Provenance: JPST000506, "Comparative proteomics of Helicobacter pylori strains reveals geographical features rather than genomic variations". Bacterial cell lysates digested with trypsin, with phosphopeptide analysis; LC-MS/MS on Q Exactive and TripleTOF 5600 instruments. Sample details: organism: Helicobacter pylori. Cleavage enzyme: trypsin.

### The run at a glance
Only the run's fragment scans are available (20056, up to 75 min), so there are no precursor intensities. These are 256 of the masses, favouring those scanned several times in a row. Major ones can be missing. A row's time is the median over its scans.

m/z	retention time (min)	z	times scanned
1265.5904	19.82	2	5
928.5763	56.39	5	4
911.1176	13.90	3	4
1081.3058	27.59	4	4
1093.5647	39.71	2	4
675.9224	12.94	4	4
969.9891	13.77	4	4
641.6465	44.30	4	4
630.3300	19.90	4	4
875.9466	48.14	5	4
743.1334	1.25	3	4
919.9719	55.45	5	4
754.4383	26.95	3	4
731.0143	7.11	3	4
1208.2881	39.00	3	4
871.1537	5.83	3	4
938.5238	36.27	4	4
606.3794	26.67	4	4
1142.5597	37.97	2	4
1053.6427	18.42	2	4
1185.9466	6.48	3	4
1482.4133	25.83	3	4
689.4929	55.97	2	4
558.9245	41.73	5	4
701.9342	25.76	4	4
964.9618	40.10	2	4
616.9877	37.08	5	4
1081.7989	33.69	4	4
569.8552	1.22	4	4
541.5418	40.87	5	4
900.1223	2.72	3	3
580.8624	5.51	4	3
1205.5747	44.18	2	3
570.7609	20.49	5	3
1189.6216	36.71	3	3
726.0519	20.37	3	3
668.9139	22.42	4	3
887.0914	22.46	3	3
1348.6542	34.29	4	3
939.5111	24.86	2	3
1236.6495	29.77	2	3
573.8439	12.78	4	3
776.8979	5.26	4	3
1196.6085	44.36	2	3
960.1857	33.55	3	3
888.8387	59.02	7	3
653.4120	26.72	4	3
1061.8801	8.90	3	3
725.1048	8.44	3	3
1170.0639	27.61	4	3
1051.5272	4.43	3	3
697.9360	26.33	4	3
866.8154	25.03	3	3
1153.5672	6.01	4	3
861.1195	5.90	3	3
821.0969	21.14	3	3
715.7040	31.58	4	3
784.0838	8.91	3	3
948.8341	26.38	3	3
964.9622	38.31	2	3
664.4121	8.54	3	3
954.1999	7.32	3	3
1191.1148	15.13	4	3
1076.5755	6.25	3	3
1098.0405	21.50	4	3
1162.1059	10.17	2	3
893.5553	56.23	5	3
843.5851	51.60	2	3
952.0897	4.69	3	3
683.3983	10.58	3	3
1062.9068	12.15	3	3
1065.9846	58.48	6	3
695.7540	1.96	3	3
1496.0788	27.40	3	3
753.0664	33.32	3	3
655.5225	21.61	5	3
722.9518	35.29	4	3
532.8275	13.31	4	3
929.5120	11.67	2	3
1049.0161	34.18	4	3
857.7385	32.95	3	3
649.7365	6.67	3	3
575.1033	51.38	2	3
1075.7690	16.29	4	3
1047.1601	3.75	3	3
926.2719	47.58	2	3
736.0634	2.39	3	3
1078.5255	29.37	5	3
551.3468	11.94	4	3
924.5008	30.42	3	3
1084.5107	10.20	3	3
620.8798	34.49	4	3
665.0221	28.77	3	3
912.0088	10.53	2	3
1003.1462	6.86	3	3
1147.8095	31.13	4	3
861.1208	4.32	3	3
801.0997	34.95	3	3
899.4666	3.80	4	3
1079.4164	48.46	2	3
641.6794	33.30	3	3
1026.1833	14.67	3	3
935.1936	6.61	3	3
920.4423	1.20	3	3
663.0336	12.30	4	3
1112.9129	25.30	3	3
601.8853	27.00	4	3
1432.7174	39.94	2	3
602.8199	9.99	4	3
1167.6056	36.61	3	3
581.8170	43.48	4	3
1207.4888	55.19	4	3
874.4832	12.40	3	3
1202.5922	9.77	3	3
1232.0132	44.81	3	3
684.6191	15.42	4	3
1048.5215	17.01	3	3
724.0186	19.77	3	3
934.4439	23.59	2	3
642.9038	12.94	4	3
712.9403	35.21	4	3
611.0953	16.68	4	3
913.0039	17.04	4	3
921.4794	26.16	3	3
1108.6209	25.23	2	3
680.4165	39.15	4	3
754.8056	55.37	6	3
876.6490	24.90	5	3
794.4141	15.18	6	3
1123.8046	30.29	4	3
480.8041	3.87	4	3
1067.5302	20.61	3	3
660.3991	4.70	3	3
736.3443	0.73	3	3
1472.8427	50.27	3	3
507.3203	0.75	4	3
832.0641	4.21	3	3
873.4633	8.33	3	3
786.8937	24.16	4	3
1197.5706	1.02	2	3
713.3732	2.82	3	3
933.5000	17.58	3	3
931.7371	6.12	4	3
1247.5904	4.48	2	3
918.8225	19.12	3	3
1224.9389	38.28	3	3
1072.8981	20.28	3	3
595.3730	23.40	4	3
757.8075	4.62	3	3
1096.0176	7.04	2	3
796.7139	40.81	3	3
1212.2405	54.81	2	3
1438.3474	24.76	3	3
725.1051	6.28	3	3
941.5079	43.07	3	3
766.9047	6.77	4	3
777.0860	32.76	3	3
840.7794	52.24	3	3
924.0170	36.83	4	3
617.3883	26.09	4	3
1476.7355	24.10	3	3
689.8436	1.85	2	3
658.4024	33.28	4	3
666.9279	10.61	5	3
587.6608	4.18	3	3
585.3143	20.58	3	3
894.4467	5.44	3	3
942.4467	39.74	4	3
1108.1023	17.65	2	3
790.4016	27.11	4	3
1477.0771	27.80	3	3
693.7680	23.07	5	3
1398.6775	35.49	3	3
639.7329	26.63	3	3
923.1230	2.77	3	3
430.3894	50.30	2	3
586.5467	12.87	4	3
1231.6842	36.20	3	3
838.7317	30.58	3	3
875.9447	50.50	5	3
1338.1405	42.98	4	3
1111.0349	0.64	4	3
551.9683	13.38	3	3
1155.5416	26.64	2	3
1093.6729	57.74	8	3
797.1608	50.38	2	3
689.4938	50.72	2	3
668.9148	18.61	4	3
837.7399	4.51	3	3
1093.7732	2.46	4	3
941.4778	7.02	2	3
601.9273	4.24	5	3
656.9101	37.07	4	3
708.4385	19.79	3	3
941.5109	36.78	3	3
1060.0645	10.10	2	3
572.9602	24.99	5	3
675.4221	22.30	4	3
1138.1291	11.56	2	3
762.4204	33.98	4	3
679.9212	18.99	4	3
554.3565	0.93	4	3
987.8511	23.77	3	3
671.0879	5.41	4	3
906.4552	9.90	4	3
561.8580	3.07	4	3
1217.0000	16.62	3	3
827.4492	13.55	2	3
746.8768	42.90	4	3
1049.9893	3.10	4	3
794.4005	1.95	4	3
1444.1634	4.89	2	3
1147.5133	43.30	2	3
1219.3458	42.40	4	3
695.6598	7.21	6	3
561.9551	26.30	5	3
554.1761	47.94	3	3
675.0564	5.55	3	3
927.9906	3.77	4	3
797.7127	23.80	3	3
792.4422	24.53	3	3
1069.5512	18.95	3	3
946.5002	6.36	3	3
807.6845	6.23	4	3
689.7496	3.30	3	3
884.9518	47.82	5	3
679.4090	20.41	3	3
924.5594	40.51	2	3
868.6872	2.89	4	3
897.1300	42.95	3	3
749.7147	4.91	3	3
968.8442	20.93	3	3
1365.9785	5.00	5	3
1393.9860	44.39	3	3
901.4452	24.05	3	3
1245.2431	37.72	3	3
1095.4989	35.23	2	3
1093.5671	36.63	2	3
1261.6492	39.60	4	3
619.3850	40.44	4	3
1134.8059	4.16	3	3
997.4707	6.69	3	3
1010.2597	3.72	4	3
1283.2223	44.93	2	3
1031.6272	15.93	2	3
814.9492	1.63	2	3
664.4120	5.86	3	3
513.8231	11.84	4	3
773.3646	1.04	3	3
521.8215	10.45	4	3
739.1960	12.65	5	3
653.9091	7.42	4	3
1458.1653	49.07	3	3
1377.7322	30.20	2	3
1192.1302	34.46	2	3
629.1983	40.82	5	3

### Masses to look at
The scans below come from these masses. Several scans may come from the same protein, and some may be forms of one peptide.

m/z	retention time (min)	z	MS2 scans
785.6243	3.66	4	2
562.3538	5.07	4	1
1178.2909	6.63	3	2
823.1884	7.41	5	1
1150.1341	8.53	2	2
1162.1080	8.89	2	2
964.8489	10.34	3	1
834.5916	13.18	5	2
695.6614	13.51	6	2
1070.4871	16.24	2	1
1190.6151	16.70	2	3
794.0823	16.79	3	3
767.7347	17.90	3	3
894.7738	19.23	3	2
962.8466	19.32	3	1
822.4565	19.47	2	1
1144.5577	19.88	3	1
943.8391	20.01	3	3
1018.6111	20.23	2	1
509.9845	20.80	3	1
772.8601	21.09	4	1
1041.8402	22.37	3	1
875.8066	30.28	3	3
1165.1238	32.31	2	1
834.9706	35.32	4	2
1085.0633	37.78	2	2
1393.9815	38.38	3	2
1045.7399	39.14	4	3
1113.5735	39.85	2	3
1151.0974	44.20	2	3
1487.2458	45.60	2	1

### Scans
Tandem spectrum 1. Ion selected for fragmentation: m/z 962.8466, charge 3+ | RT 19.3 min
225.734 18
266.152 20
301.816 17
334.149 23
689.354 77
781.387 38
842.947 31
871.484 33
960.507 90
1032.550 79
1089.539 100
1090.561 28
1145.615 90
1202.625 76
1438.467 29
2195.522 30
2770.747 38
Peak identities: y(6) (689.35); y(9) (960.51); y(10) (1089.54); y(11) (1202.63); b(9) (1032.55); b(10) (1145.62); b(15)^2+ (842.95)
Suggested sequence: DAVSK(cam)VDFILPSLNQLEGTITNIEGR (confidence 10%); or (cam)-DAVSKVDFILPSLNQLEGTITNIEGR (confidence 10%); or D(cam)AVSKVDFILPSLNQLEGTITNIEGR (confidence 5%); or DAVSKVD(cam)FILPSLNQLEGTITNIEGR (confidence 5%)
The doubt is over which residue is modified.

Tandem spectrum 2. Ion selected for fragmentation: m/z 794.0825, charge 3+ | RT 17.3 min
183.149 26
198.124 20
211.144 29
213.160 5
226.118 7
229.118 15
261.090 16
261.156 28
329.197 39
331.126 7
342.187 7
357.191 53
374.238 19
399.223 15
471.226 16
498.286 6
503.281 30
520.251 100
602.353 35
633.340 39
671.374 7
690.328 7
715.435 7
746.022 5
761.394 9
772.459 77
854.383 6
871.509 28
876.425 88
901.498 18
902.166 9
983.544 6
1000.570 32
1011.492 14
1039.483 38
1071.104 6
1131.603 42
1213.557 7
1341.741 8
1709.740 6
Peak identities: y(2) (261.16); y(3) (374.24); y(4) (503.28); y(5) (602.35); y(6) (715.44); y(7) (772.46); y(8) (871.51); y(9) (1000.57); y(10) (1131.60); y(12) (1341.74); y(12)^2+ (671.37); b(2) (357.19); b(3) (520.25); b(4) (633.34); b(5) (761.39); b(6) (876.43); b(7) (1039.48); y(9)-17 (983.54); a(2) (329.20); a(7) (1011.49); int(PL-28) (183.15); int(PL) (211.14); int(IV) (213.16); int(EV) (229.12); int(ME) (261.09); int(EVGI) (399.22); int(PLME) (471.23)
Suggested sequence: (cam)-IWYLQDYPLMEVGIVELNK (confidence 75%)

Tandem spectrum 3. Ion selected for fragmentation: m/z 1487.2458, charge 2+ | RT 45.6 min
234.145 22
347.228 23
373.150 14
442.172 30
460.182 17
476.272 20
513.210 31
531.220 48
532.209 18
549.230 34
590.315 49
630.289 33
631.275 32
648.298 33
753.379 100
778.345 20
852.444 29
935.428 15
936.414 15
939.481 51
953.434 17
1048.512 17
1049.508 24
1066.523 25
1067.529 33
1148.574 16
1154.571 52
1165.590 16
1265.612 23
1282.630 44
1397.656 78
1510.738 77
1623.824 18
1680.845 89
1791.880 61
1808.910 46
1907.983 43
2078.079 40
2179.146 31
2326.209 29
Peak identities: y(2) (234.15); y(3) (347.23); y(4) (476.27); y(5) (590.32); y(6) (753.38); y(7) (852.44); y(8) (939.48); y(9) (1067.53); y(10) (1154.57); y(11) (1282.63); y(12) (1397.66); y(13) (1510.74); y(14) (1623.82); y(15) (1680.85); y(16) (1808.91); y(17) (1907.98); y(19) (2078.08); y(21) (2326.21); b(5) (549.23); b(6) (648.30); b(9) (953.43); b(10) (1066.52); b(11) (1165.59); y(11)-17 (1265.61); y(16)-17 (1791.88); b(3)-18 (373.15); b(4)-18 (460.18); b(5)-18 (531.22); b(5)-17 (532.21); b(6)-18 (630.29); b(6)-17 (631.28); b(7)-17 (778.35); b(9)-18 (935.43); b(9)-17 (936.41); b(10)-18 (1048.51)
Suggested sequence: EFNSAVFTGLVQGIIDQSQSVYNELSK (confidence 99%)

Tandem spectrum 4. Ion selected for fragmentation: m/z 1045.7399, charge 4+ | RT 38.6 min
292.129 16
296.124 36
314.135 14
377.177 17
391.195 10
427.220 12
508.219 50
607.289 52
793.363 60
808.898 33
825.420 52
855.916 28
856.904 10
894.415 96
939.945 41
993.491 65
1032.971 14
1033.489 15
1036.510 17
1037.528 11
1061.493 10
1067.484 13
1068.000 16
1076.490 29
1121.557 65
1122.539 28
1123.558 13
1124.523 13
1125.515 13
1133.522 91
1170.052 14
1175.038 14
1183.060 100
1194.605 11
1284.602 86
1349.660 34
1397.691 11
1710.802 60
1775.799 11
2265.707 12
Peak identities: y(3) (377.18); y(4) (508.22); y(5) (607.29); y(6) (793.36); y(7) (894.42); y(8) (993.49); y(9) (1121.56); y(10) (1284.60); y(11) (1397.69); y(14) (1710.80); y(14)^2+ (855.92); b(7) (825.42); b(9) (1036.51); b(17)-17^2+ (1076.49); int(YQ) (292.13); int(PES-18) (296.12); int(PES) (314.14); int(YQV) (391.20); int(PESL) (427.22)
Suggested sequence: RDPQTNLPNHDM(ox)VWDFWSNVPESLYQVTWVMSDR picked at isotope +1 (confidence 85%)

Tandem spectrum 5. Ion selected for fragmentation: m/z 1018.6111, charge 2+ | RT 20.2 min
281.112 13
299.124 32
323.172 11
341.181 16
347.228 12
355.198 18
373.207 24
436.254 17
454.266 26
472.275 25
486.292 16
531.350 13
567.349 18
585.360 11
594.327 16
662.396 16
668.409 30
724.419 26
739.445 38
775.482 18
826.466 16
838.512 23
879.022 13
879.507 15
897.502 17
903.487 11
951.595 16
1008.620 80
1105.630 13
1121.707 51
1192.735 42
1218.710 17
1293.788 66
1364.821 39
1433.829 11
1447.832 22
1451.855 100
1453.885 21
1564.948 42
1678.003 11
Peak identities: y(3) (347.23); y(5) (531.35); y(6) (668.41); y(7) (739.45); y(8) (838.51); y(9) (951.60); y(10) (1008.62); y(11) (1121.71); y(12) (1192.74); y(13) (1293.79); y(14) (1364.82); y(15) (1451.86); y(16) (1564.95); b(5) (472.28); b(6) (585.36); b(4)-18 (341.18); b(5)-18 (454.27); b(6)-18 (567.35); b(9)-18 (826.47); b(10)-18 (897.50); int(GTTL) (373.21)
Suggested sequence: VGTTLLSATAIGIVAHALLSK (confidence 99%)

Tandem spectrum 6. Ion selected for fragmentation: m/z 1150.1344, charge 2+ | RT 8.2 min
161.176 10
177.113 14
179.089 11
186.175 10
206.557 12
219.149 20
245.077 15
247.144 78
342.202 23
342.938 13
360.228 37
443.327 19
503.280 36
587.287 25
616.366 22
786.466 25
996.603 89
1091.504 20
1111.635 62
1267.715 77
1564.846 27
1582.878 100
Peak identities: y(4) (503.28); y(5) (616.37); y(7) (786.47); y(9) (996.60); y(10) (1111.64); y(12) (1267.72); y(15) (1582.88); b(2) (247.14); b(3) (360.23); y(15)-18 (1564.85); a(2) (219.15); int(DE) (245.08); int(LLD) (342.20)
Suggested sequence: FVLLDEPFAGVDPIAVIDIQK (confidence 90%)

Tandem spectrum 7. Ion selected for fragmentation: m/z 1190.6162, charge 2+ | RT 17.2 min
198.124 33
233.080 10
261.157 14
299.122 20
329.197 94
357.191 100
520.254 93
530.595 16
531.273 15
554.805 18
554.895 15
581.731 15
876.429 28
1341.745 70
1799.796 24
Peak identities: y(2) (261.16); y(12) (1341.75); b(2) (357.19); b(3) (520.25); b(6) (876.43); a(2) (329.20)
Suggested sequence: (cam)-IWYLQDYPLMEVGIVELNK (confidence 40%)

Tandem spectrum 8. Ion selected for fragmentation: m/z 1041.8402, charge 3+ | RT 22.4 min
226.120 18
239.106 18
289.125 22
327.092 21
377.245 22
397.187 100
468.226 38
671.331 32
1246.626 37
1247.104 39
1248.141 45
Peak identities: y(10) (1246.63); y(21)^2+ (1247.10); b(3) (397.19); b(4) (468.23); int(PQ) (226.12)
Suggested sequence: (pyro)-QVWAYPQIGEMDSYLLYHEELESLVK (confidence 60%)

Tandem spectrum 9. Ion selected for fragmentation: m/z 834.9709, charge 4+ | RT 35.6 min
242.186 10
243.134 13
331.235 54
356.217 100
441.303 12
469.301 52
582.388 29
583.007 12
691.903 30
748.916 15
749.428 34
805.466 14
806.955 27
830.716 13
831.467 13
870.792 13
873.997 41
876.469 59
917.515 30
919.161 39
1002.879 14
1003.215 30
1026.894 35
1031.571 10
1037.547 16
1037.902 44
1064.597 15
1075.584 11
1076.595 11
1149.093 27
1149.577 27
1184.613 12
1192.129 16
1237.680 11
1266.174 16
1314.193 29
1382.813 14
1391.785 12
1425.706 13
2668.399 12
Peak identities: y(3) (331.24); y(12) (1382.81); y(12)^2+ (691.90); y(13)^2+ (748.92); y(14)^2+ (805.47); y(15)^2+ (874.00); y(15)^3+ (583.01); y(16)^2+ (917.52); y(18)^2+ (1031.57); y(21)^2+ (1192.13); y(23)^2+ (1314.19); y(23)^3+ (876.47); y(24)^3+ (919.16); y(27)^3+ (1037.55); b(3) (356.22); b(4) (469.30); b(5) (582.39); b(26)^3+ (1002.88); y(2)-18 (242.19); prec-17^4+ (830.72); int(LE) (243.13); b(26)^3+ M+1 (1003.22)
Suggested sequence: LLELLKPFSFSDLSHLNPTQLDRLLDALK (confidence 90%)

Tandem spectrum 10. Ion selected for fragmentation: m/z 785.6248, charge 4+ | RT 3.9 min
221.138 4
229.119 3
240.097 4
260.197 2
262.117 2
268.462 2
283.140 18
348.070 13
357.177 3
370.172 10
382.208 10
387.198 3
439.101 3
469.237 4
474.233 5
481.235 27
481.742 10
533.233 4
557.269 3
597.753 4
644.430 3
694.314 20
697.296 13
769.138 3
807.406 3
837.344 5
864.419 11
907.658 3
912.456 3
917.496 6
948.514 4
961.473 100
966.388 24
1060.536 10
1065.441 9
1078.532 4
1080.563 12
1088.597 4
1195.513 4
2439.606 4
Peak identities: y(3) (387.20); y(4) (474.23); y(6) (694.31); y(7) (807.41); y(8) (864.42); y(9) (961.47); y(9)^2+ (481.24); y(10) (1060.54); b(7) (837.34); b(8) (966.39); b(9) (1065.44); y(3)-17 (370.17); y(21)-18^2+ (1078.53); int(EV) (229.12); int(VEQ) (357.18)
Suggested sequence: NPEN(deam)YFAEVEQAAFAPSNVVPGIGYSPDR (confidence 50%); or N(deam)PENYFAEVEQAAFAPSNVVPGIGYSPDR (confidence 35%)
The doubt is over which residue is modified.

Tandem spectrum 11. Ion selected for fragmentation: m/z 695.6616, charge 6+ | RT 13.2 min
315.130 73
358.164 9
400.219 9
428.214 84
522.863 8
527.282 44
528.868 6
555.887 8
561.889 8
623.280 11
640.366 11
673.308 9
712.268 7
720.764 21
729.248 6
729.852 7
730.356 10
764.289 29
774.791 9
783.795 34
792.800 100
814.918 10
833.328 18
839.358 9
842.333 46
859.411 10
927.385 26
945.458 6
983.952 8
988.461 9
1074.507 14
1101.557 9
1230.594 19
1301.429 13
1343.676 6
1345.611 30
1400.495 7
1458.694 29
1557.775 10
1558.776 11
Peak identities: y(16)^2+ (927.39); b(3) (315.13); b(4) (428.21); b(5) (527.28); b(6) (640.37); a(4) (400.22); int(LED) (358.16)
Suggested sequence: (cam)-GAEIVLDGVEYMVLELEDILGIVSSGSC(cam)C(cam)HTDNHDHK (confidence 40%)

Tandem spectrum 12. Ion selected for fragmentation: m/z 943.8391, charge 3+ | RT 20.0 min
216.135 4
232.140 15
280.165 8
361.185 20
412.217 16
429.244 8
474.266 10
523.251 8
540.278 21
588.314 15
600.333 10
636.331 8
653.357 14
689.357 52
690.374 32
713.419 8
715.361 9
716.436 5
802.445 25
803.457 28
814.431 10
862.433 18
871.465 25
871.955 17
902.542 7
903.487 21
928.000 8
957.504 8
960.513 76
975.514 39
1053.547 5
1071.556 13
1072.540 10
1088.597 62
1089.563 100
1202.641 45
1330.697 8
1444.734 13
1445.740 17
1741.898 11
Peak identities: y(2) (232.14); y(3) (361.19); y(4) (474.27); y(5) (588.31); y(6) (689.36); y(7) (802.45); y(8) (903.49); y(9) (960.51); y(10) (1089.56); y(11) (1202.64); y(12) (1330.70); y(13) (1444.73); y(16) (1741.90); y(16)^2+ (871.47); y(17)^2+ (928.00); b(6) (600.33); b(7) (715.36); b(8) (862.43); b(9) (975.51); b(10) (1088.60); b(15)^2+ (814.43); y(10)-17 (1072.54); b(9)-18 (957.50); b(10)-17 (1071.56); int(SK) (216.14); int(PSLN) (412.22); int(PSLNQ) (540.28); int(PSLNQL) (653.36); y(13) M+1 (1445.74)
Suggested sequence: DAVSKVDFILPSLNQLEGTITNIEGR (confidence 99%)

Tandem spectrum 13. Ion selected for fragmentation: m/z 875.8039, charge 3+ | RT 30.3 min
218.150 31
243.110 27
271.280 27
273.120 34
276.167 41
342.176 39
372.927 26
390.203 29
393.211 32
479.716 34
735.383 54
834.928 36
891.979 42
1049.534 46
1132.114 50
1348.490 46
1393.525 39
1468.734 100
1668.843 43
Peak identities: y(2) (218.15); y(13) (1468.73); y(15) (1668.84); y(15)^2+ (834.93); b(3) (342.18)
Suggested sequence: VNQLFEIISLPSVHQMISEIEAK (confidence 60%)

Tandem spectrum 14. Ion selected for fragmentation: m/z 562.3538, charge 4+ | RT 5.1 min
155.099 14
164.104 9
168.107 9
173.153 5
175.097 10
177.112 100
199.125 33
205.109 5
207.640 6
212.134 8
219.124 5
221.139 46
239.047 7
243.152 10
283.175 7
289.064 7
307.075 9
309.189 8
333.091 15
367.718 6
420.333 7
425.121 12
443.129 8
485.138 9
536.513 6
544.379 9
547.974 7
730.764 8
Peak identities: nothing assigned
Suggested sequence: no peptide assigned

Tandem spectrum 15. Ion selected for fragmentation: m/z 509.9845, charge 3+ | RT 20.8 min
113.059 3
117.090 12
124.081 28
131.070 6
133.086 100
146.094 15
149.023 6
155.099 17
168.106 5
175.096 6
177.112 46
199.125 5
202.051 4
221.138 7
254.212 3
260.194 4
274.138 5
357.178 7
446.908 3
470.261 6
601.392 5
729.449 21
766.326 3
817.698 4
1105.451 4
Peak identities: y(2) (260.19); y(5) (601.39); y(7) (729.45); b(3) (274.14)
Suggested sequence: TTALVSLIGAIDLLK (confidence 90%)

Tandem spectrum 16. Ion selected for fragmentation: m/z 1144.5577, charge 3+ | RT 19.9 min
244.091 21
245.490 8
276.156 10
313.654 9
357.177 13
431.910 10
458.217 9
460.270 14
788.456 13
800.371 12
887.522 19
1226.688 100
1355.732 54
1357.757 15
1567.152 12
Peak identities: y(2) (276.16); y(4) (460.27); y(7) (788.46); y(8) (887.52); y(11) (1226.69); y(12) (1355.73); b(2) (244.09); b(3) (357.18); b(4) (458.22)
Suggested sequence: N(deam)QLTSVGDEGGFAPNFNNNVEPLEVISQAIEK (confidence 80%); or NQ(deam)LTSVGDEGGFAPNFNNNVEPLEVISQAIEK (confidence 10%)
The doubt is over which residue is modified.

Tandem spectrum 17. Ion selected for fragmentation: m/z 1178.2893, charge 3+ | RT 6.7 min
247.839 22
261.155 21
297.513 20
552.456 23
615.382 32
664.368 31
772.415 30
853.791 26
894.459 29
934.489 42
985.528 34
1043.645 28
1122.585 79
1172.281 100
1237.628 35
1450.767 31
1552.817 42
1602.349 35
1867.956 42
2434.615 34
Peak identities: y(2) (261.16); y(5) (615.38); y(16) (1867.96); y(16)^2+ (934.49); b(9) (894.46); b(11) (1122.59); b(14) (1450.77); prec-17^3+ (1172.28)
Suggested sequence: ESLVSAGHLLDISQITPIDSEHFGLWALLQNK picked at isotope +1 (confidence 45%); or ESLVSAGHLLDISQ(deam)ITPIDSEHFGLWALLQNK (confidence 10%)
The 1 Da shift has two readings: isotope or deamidation.

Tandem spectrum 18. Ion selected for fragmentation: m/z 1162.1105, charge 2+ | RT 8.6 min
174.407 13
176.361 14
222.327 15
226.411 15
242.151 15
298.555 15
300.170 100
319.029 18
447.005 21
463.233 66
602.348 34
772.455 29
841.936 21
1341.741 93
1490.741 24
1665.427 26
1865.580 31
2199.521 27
Peak identities: y(5) (602.35); y(7) (772.46); y(12) (1341.74); b(2) (300.17); b(3) (463.23); int(LQ) (242.15)
Suggested sequence: IWYLQDYPLMEVGIVELNK (confidence 90%)

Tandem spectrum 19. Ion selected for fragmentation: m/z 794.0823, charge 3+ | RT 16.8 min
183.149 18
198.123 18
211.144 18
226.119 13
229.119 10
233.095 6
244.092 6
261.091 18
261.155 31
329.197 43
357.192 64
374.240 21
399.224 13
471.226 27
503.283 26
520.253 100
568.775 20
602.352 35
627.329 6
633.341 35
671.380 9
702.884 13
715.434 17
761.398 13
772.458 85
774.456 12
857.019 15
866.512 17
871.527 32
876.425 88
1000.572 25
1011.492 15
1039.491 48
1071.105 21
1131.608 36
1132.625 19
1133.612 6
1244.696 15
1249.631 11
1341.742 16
Against scan 18, this peptide measures about 57.02 Da heavier. Recurring here: that scan's y(5), y(7) and y(12). Moved by the same mass: scan 18's b(2) to 357.19, b(3) to 520.25.
Peak identities: y(2) (261.16); y(3) (374.24); y(4) (503.28); y(5) (602.35); y(6) (715.43); y(7) (772.46); y(8) (871.53); y(9) (1000.57); y(10) (1131.61); y(11) (1244.70); y(12) (1341.74); y(12)^2+ (671.38); b(2) (357.19); b(3) (520.25); b(4) (633.34); b(5) (761.40); b(6) (876.43); b(7) (1039.49); b(9) (1249.63); a(2) (329.20); a(7) (1011.49); int(PL-28) (183.15); int(PL) (211.14); int(EV) (229.12); int(ME-28) (233.10); int(QD) (244.09); int(ME) (261.09); int(EVGI) (399.22); int(PLME) (471.23)
Suggested sequence: (cam)-IWYLQDYPLMEVGIVELNK (confidence 75%)

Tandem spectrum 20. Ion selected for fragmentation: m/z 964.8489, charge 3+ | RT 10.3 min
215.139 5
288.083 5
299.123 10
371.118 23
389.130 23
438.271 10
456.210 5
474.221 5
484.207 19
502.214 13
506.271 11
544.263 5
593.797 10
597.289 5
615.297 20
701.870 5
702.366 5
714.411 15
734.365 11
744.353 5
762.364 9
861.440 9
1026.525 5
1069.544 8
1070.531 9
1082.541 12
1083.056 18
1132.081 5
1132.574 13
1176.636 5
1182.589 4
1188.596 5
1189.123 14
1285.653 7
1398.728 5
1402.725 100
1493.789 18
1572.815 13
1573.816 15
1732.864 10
Peak identities: nothing assigned
Suggested sequence: unknown

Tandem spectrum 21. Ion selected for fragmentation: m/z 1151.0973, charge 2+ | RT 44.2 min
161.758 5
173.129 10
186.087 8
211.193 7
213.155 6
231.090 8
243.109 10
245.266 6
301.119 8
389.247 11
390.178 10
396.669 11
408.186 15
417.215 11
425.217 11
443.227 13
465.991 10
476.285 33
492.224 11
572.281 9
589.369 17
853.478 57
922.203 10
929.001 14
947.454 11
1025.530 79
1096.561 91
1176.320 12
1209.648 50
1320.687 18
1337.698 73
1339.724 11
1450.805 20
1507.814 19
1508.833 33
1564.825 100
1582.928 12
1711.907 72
Peak identities: y(3) (389.25); y(4) (476.29); y(5) (589.37); y(7) (853.48); y(9) (1025.53); y(10) (1096.56); y(11) (1209.65); y(12) (1337.70); y(13) (1450.81); y(14) (1507.81); y(15) (1564.83); y(16) (1711.91); b(5) (443.23); y(12)-17 (1320.69); b(5)-18 (425.22); b(6)-18 (572.28); b(10)-17 (947.45); a(2) (173.13); int(NA) (186.09); int(NAG) (243.11); int(NAGF) (390.18)
Suggested sequence: SLNAGFFGGIQLAGDTYISTLR (confidence 99%)

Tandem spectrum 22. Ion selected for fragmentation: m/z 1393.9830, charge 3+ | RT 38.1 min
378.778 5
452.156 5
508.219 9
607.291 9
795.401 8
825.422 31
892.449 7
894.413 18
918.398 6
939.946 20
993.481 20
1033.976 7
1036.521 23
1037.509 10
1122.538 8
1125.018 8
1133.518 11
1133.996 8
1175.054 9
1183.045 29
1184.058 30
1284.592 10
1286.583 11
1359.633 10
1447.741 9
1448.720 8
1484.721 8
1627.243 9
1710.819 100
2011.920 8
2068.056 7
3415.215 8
Peak identities: y(4) (508.22); y(5) (607.29); y(7) (894.41); y(8) (993.48); y(10) (1284.59); y(12) (1484.72); y(14) (1710.82); y(33)^2+ (2011.92); b(7) (825.42); b(9) (1036.52)
Suggested sequence: RDPQTNLPNHDM(ox)VWDFWSNVPESLYQVTWVMSDR picked at isotope +1 (confidence 85%)

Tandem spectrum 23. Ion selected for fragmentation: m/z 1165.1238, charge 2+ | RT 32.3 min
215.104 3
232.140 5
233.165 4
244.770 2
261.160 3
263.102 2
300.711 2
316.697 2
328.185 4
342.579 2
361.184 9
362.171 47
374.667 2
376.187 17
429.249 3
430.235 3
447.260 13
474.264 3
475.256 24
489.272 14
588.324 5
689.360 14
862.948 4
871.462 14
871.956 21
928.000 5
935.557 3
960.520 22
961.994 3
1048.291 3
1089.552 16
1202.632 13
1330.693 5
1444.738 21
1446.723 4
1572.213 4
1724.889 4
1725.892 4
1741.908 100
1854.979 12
Relative to scan 12, this peptide measures about 500.26 Da lighter. Recurring here: scan 12's y(6), y(9), y(10), y(11), y(12), y(13), y(16)^2+ and y(17)^2+. Shifted by that mass: scan 12's b(7) to 215.10 (b(2) here), b(8) to 362.17 (b(3) here), b(9) to 475.26 (b(4) here).
Peak identities: y(2) (232.14); y(3) (361.18); y(4) (474.26); y(6) (689.36); y(9) (960.52); y(10) (1089.55); y(11) (1202.63); y(12) (1330.69); y(13) (1444.74); y(16)^2+ (871.46); y(17) (1854.98); y(17)^2+ (928.00); b(2) (215.10); b(3) (362.17); b(4) (475.26); b(16) (1741.91); y(16)-17^2+ (862.95); b(16)-17 (1724.89); a(4) (447.26); int(FI-28) (233.17); int(FI) (261.16); int(DF) (263.10); int(DFI) (376.19); int(DFIL) (489.27); y(16)^2+ M+1 (871.96); b(16)-17 M+1 (1725.89)
Suggested sequence: VDFILPSLNQLEGTITNIEGR (confidence 99%)

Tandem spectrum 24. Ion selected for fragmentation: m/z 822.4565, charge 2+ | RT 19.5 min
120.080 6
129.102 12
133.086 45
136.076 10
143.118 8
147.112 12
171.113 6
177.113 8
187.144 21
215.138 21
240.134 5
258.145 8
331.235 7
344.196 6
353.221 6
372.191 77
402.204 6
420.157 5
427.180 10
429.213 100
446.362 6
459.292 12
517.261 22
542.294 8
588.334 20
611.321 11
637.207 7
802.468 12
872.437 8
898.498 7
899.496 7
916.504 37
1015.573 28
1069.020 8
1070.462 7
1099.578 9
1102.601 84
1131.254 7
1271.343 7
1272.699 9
Peak identities: y(1) (147.11); y(3) (331.24); y(4) (459.29); y(5) (588.33); y(7) (802.47); y(8) (916.50); y(9) (1015.57); y(10) (1102.60); y(12) (1272.70); b(3) (372.19); b(4) (429.21); b(5) (542.29); y(1)-18 (129.10); y(8)-18 (898.50); b(6)-18 (611.32); a(3) (344.20); int(IG-28) (143.12); int(IG) (171.11); int(TL-28) (187.14); int(TL) (215.14); int(GLS-18) (240.13); int(GLS) (258.15); Imm-F (120.08); y(8)-18 M+1 (899.50)
Suggested sequence: (pyro)-QFIGLSVNTLEQALK (confidence 99%)

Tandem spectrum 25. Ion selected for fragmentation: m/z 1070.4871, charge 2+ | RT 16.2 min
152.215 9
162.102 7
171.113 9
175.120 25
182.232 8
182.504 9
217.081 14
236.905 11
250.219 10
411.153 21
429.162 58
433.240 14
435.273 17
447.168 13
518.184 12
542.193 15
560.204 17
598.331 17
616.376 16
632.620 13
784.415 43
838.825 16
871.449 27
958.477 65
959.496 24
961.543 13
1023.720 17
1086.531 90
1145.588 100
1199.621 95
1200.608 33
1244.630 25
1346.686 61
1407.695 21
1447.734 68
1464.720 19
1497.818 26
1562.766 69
Peak identities: y(1) (175.12); y(3) (435.27); y(4) (598.33); y(5) (784.42); y(6) (871.45); y(7) (958.48); y(8) (1086.53); y(9) (1199.62); y(10) (1346.69); y(11) (1447.73); y(12) (1562.77); b(4) (447.17); b(4)-18 (429.16); b(5)-18 (560.20); int(TD) (217.08)
Suggested sequence: ETDTMDTFIQSSWYFLR (confidence 99%)

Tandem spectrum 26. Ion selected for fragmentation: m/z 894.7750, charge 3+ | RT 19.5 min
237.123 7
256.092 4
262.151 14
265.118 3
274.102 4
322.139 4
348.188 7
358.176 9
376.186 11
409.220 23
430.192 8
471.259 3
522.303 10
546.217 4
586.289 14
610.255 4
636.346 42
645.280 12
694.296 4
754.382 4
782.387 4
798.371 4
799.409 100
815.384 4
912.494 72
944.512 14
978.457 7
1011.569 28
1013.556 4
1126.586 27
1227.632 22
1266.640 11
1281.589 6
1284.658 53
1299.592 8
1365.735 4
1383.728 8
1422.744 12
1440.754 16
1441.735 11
Peak identities: y(2) (262.15); y(3) (409.22); y(4) (522.30); y(5) (636.35); y(6) (799.41); y(7) (912.49); y(8) (1011.57); y(9) (1126.59); y(10) (1227.63); y(11) (1284.66); y(12) (1383.73); y(13) (1440.75); b(5) (546.22); b(6) (645.28); b(8) (815.38); b(9) (978.46); b(12) (1299.59); y(6)-17 (782.39); y(11)-18 (1266.64); y(12)-18 (1365.74); y(13)-18 (1422.74); b(8)-17 (798.37); b(12)-18 (1281.59); int(YT-28) (237.12); int(GTD-18) (256.09); int(YT) (265.12); int(GTD) (274.10); int(TYG) (322.14)
Suggested sequence: S(fo)TQNSVGLYTYGVGTDVLYNIFSR (confidence 40%); or STQNS(fo)VGLYTYGVGTDVLYNIFSR (confidence 35%); or (fo)-STQNSVGLYTYGVGTDVLYNIFSR (confidence 10%)
The doubt is over which residue is modified.

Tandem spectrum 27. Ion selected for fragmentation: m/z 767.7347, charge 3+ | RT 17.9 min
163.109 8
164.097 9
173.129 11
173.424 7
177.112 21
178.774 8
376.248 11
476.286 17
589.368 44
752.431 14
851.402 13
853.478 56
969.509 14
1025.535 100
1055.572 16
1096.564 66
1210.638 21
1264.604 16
Same neutral mass as scan 21, at another charge, but 26 min earlier. Recurring here: that scan's y(4), y(5), y(7), y(9) and y(10).
Peak identities: y(4) (476.29); y(5) (589.37); y(6) (752.43); y(7) (853.48); y(9) (1025.54); y(10) (1096.56); b(9) (851.40); a(2) (173.13)
Suggested sequence: SLNAGFFGGIQLAGDTYISTLR (confidence 90%)

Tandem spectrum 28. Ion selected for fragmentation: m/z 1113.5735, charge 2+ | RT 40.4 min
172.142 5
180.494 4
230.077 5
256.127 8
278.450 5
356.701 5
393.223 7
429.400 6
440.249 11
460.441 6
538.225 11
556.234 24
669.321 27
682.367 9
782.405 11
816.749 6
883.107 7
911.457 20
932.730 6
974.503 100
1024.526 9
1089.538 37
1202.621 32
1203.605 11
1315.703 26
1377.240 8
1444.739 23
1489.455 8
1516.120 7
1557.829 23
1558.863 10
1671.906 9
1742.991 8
Peak identities: y(3) (393.22); y(8) (974.50); y(9) (1089.54); y(10) (1202.62); y(11) (1315.70); y(12) (1444.74); y(13) (1557.83); b(2) (230.08); b(6) (556.23); b(7) (669.32); b(8) (782.41); b(9) (911.46); b(10) (1024.53); b(6)-18 (538.23); int(PAS) (256.13); int(PASAL) (440.25)
Suggested sequence: (cam)-GDPASALLEILDPEQNIAFR (confidence 35%)

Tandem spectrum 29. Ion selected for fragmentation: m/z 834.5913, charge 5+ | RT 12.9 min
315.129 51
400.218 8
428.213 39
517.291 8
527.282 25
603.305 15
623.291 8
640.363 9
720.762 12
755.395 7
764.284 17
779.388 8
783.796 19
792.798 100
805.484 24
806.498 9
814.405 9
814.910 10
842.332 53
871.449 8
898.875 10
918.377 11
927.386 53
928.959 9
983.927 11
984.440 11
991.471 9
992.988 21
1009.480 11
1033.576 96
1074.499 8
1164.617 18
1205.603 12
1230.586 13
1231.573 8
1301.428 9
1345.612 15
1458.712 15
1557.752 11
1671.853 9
Peak identities: y(16)^2+ (927.39); b(3) (315.13); b(4) (428.21); b(5) (527.28); b(6) (640.36); b(7) (755.40); y(16)-18^2+ (918.38); a(4) (400.22)
Suggested sequence: (cam)-GAEIVLDGVEYMVLELEDILGIVSSGSC(cam)C(cam)HTDNHDHK (confidence 40%)

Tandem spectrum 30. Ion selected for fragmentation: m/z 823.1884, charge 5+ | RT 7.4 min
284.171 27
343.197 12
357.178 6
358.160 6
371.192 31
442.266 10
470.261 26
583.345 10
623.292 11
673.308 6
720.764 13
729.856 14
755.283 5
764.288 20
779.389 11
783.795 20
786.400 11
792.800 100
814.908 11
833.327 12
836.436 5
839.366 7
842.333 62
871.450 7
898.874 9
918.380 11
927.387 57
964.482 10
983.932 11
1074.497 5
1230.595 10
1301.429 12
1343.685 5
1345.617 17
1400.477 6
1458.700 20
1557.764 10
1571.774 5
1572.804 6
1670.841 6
Peak identities: y(2) (284.17); y(16)^2+ (927.39); b(4) (371.19); b(5) (470.26); b(6) (583.35); y(16)-18^2+ (918.38); a(4) (343.20); a(5) (442.27); int(LED) (358.16)
Suggested sequence: GAEIVLDGVEYMVLELEDILGIVSSGSC(cam)C(cam)HTDNHDHK (confidence 55%); or GAEIVLDGTEYM(ox)VLELEDILGIVGVGSC(cam)C(cam)HTDNHDHK (confidence 5%)
More than one peptide fits the precursor and some of the fragments.

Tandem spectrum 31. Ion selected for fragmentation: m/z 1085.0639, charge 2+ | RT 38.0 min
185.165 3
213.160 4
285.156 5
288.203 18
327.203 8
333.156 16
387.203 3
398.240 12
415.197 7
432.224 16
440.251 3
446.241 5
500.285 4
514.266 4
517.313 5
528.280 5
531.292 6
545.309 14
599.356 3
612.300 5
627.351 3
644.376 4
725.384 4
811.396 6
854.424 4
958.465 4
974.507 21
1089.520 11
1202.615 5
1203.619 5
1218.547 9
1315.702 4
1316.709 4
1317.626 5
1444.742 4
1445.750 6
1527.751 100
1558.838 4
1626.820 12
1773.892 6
Peak identities: y(8) (974.51); y(10) (1202.62); y(11) (1315.70); y(12) (1444.74); b(7) (612.30); b(8) (725.38); b(9) (854.42); y(10) M+1 (1203.62); y(11) M+1 (1316.71); y(12) M+1 (1445.75)
Suggested sequence: GDPASALLEILDPEQNIAFR (confidence 90%)

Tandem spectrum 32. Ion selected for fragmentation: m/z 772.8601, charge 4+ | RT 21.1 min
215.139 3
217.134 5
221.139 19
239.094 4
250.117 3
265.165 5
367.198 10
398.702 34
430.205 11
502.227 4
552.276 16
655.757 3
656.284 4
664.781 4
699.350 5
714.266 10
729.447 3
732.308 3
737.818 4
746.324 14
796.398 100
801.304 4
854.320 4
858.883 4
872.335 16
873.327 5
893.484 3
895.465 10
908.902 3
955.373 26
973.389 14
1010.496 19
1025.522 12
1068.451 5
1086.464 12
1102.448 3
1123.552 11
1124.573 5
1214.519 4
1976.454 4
Peak identities: y(3) (367.20); y(5) (552.28); y(6) (699.35); y(7) (796.40); y(7)^2+ (398.70); y(8) (895.47); y(9) (1010.50); b(7) (714.27); b(8) (801.30); b(9) (872.34); b(10) (973.39); b(11) (1086.46); b(12) (1214.52); b(13)^2+ (664.78); b(14)^2+ (746.32); b(9)-18 (854.32); b(10)-18 (955.37); b(11)-18 (1068.45); b(13)-17^2+ (656.28); b(14)-17^2+ (737.82); b(16)-17^2+ (858.88); b(17)-18^2+ (908.90); int(TL) (215.14); int(PFGQ) (430.21)
Suggested sequence: THADSSDSATLQNYIETMLDVPFGQYGK (confidence 99%)

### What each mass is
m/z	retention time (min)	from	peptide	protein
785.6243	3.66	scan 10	NPEN(deam)YFAEVEQAAFAPSNVVPGIGYSPDR (site uncertain)	a variant or close relative of katA
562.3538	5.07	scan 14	unknown	-
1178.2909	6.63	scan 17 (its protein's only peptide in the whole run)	ESLVSAGHLLDISQITPIDSEHFGLWALLQNK picked at isotope +1 (only a guess)	dxr, if the peptide is right (rests on one peptide)
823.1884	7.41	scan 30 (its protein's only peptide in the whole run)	GAEIVLDGVEYMVLELEDILGIVSSGSC(cam)C(cam)HTDNHDHK (uncertain)	a variant or close relative of groES, if the peptide is right (rests on one peptide)
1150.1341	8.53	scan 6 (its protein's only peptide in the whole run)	FVLLDEPFAGVDPIAVIDIQK	ABC transporter (A0A1A9HF88) (rests on one peptide)
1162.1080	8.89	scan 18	IWYLQDYPLMEVGIVELNK	katA
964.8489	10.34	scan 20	unknown	-
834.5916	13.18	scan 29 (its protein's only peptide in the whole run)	(cam)-GAEIVLDGVEYMVLELEDILGIVSSGSC(cam)C(cam)HTDNHDHK (only a guess)	a variant or close relative of groES, if the peptide is right (rests on one peptide)
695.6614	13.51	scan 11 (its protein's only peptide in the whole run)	(cam)-GAEIVLDGVEYMVLELEDILGIVSSGSC(cam)C(cam)HTDNHDHK (only a guess)	a variant or close relative of groES, if the peptide is right (rests on one peptide)
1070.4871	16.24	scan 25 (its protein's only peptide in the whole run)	ETDTMDTFIQSSWYFLR	leuS (rests on one peptide)
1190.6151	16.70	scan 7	(cam)-IWYLQDYPLMEVGIVELNK (only a guess)	katA, if the peptide is right
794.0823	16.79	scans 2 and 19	(cam)-IWYLQDYPLMEVGIVELNK (uncertain)	katA, if the peptide is right
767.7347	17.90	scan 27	SLNAGFFGGIQLAGDTYISTLR	Membrane protein (A0A1A9H8U9)
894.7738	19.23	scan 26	S(fo)TQNSVGLYTYGVGTDVLYNIFSR (site uncertain)	a variant or close relative of alpA
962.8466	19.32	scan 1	DAVSK(cam)VDFILPSLNQLEGTITNIEGR (only a guess)	a variant or close relative of NADH-quinone oxidoreductase subunit G (A0A7Z6V1K2), if the peptide is right
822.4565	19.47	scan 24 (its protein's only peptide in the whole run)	(pyro)-QFIGLSVNTLEQALK	thiE (rests on one peptide)
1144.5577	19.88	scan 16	N(deam)QLTSVGDEGGFAPNFNNNVEPLEVISQAIEK (site uncertain)	a variant or close relative of eno
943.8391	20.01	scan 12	DAVSKVDFILPSLNQLEGTITNIEGR	a variant or close relative of NADH-quinone oxidoreductase subunit G (A0A7Z6V1K2)
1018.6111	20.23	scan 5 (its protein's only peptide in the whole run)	VGTTLLSATAIGIVAHALLSK	Ni/Fe hydrogenase (A0A1Q9J9Y9) (rests on one peptide)
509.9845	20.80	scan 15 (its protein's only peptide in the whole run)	TTALVSLIGAIDLLK	Amino acid ABC transporter permease (A0AAW9KR38) (rests on one peptide)
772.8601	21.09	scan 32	THADSSDSATLQNYIETMLDVPFGQYGK	lon
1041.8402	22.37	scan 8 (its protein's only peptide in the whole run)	(pyro)-QVWAYPQIGEMDSYLLYHEELESLVK (uncertain)	Saccharopine dehydrogenase family protein (A0A0M0MVJ3), if the peptide is right (rests on one peptide)
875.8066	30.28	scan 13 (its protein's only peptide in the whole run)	VNQLFEIISLPSVHQMISEIEAK (uncertain)	Aminobenzoate synthetase (A0A1A9HAG5), if the peptide is right (rests on one peptide)
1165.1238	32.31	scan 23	VDFILPSLNQLEGTITNIEGR	a variant or close relative of NADH-quinone oxidoreductase subunit G (A0A7Z6V1K2)
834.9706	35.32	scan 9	LLELLKPFSFSDLSHLNPTQLDRLLDALK	gltX
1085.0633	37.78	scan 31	GDPASALLEILDPEQNIAFR	lon
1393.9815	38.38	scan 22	RDPQTNLPNHDM(ox)VWDFWSNVPESLYQVTWVMSDR picked at isotope +1	katA
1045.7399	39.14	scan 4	RDPQTNLPNHDM(ox)VWDFWSNVPESLYQVTWVMSDR picked at isotope +1	katA
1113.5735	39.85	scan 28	(cam)-GDPASALLEILDPEQNIAFR (only a guess)	lon, if the peptide is right
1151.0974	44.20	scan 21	SLNAGFFGGIQLAGDTYISTLR	Membrane protein (A0A1A9H8U9)
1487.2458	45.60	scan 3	EFNSAVFTGLVQGIIDQSQSVYNELSK	a variant or close relative of alpA

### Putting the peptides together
- Scans 3 and 26: 2 peptides of Adhesin (alpA, A0PAQ8) or of its close relatives.
- Scans 4, 10, 18 and 22: 3 peptides of Catalase (katA, P77872) or of its close relatives. Scans 2, 7 and 19 may belong here too.
- Scans 12 and 23: 2 peptides of NADH-quinone oxidoreductase subunit G (EGV97_01445, A0A7Z6V1K2) or of its close relatives. Scan 1 may belong here too.
- Scans 31 and 32: 2 peptides of Lon protease (lon, A0A6F8EKQ1). These scans cover residues 281-308 and 445-464 of its 834 residues. Scan 28 may belong here too.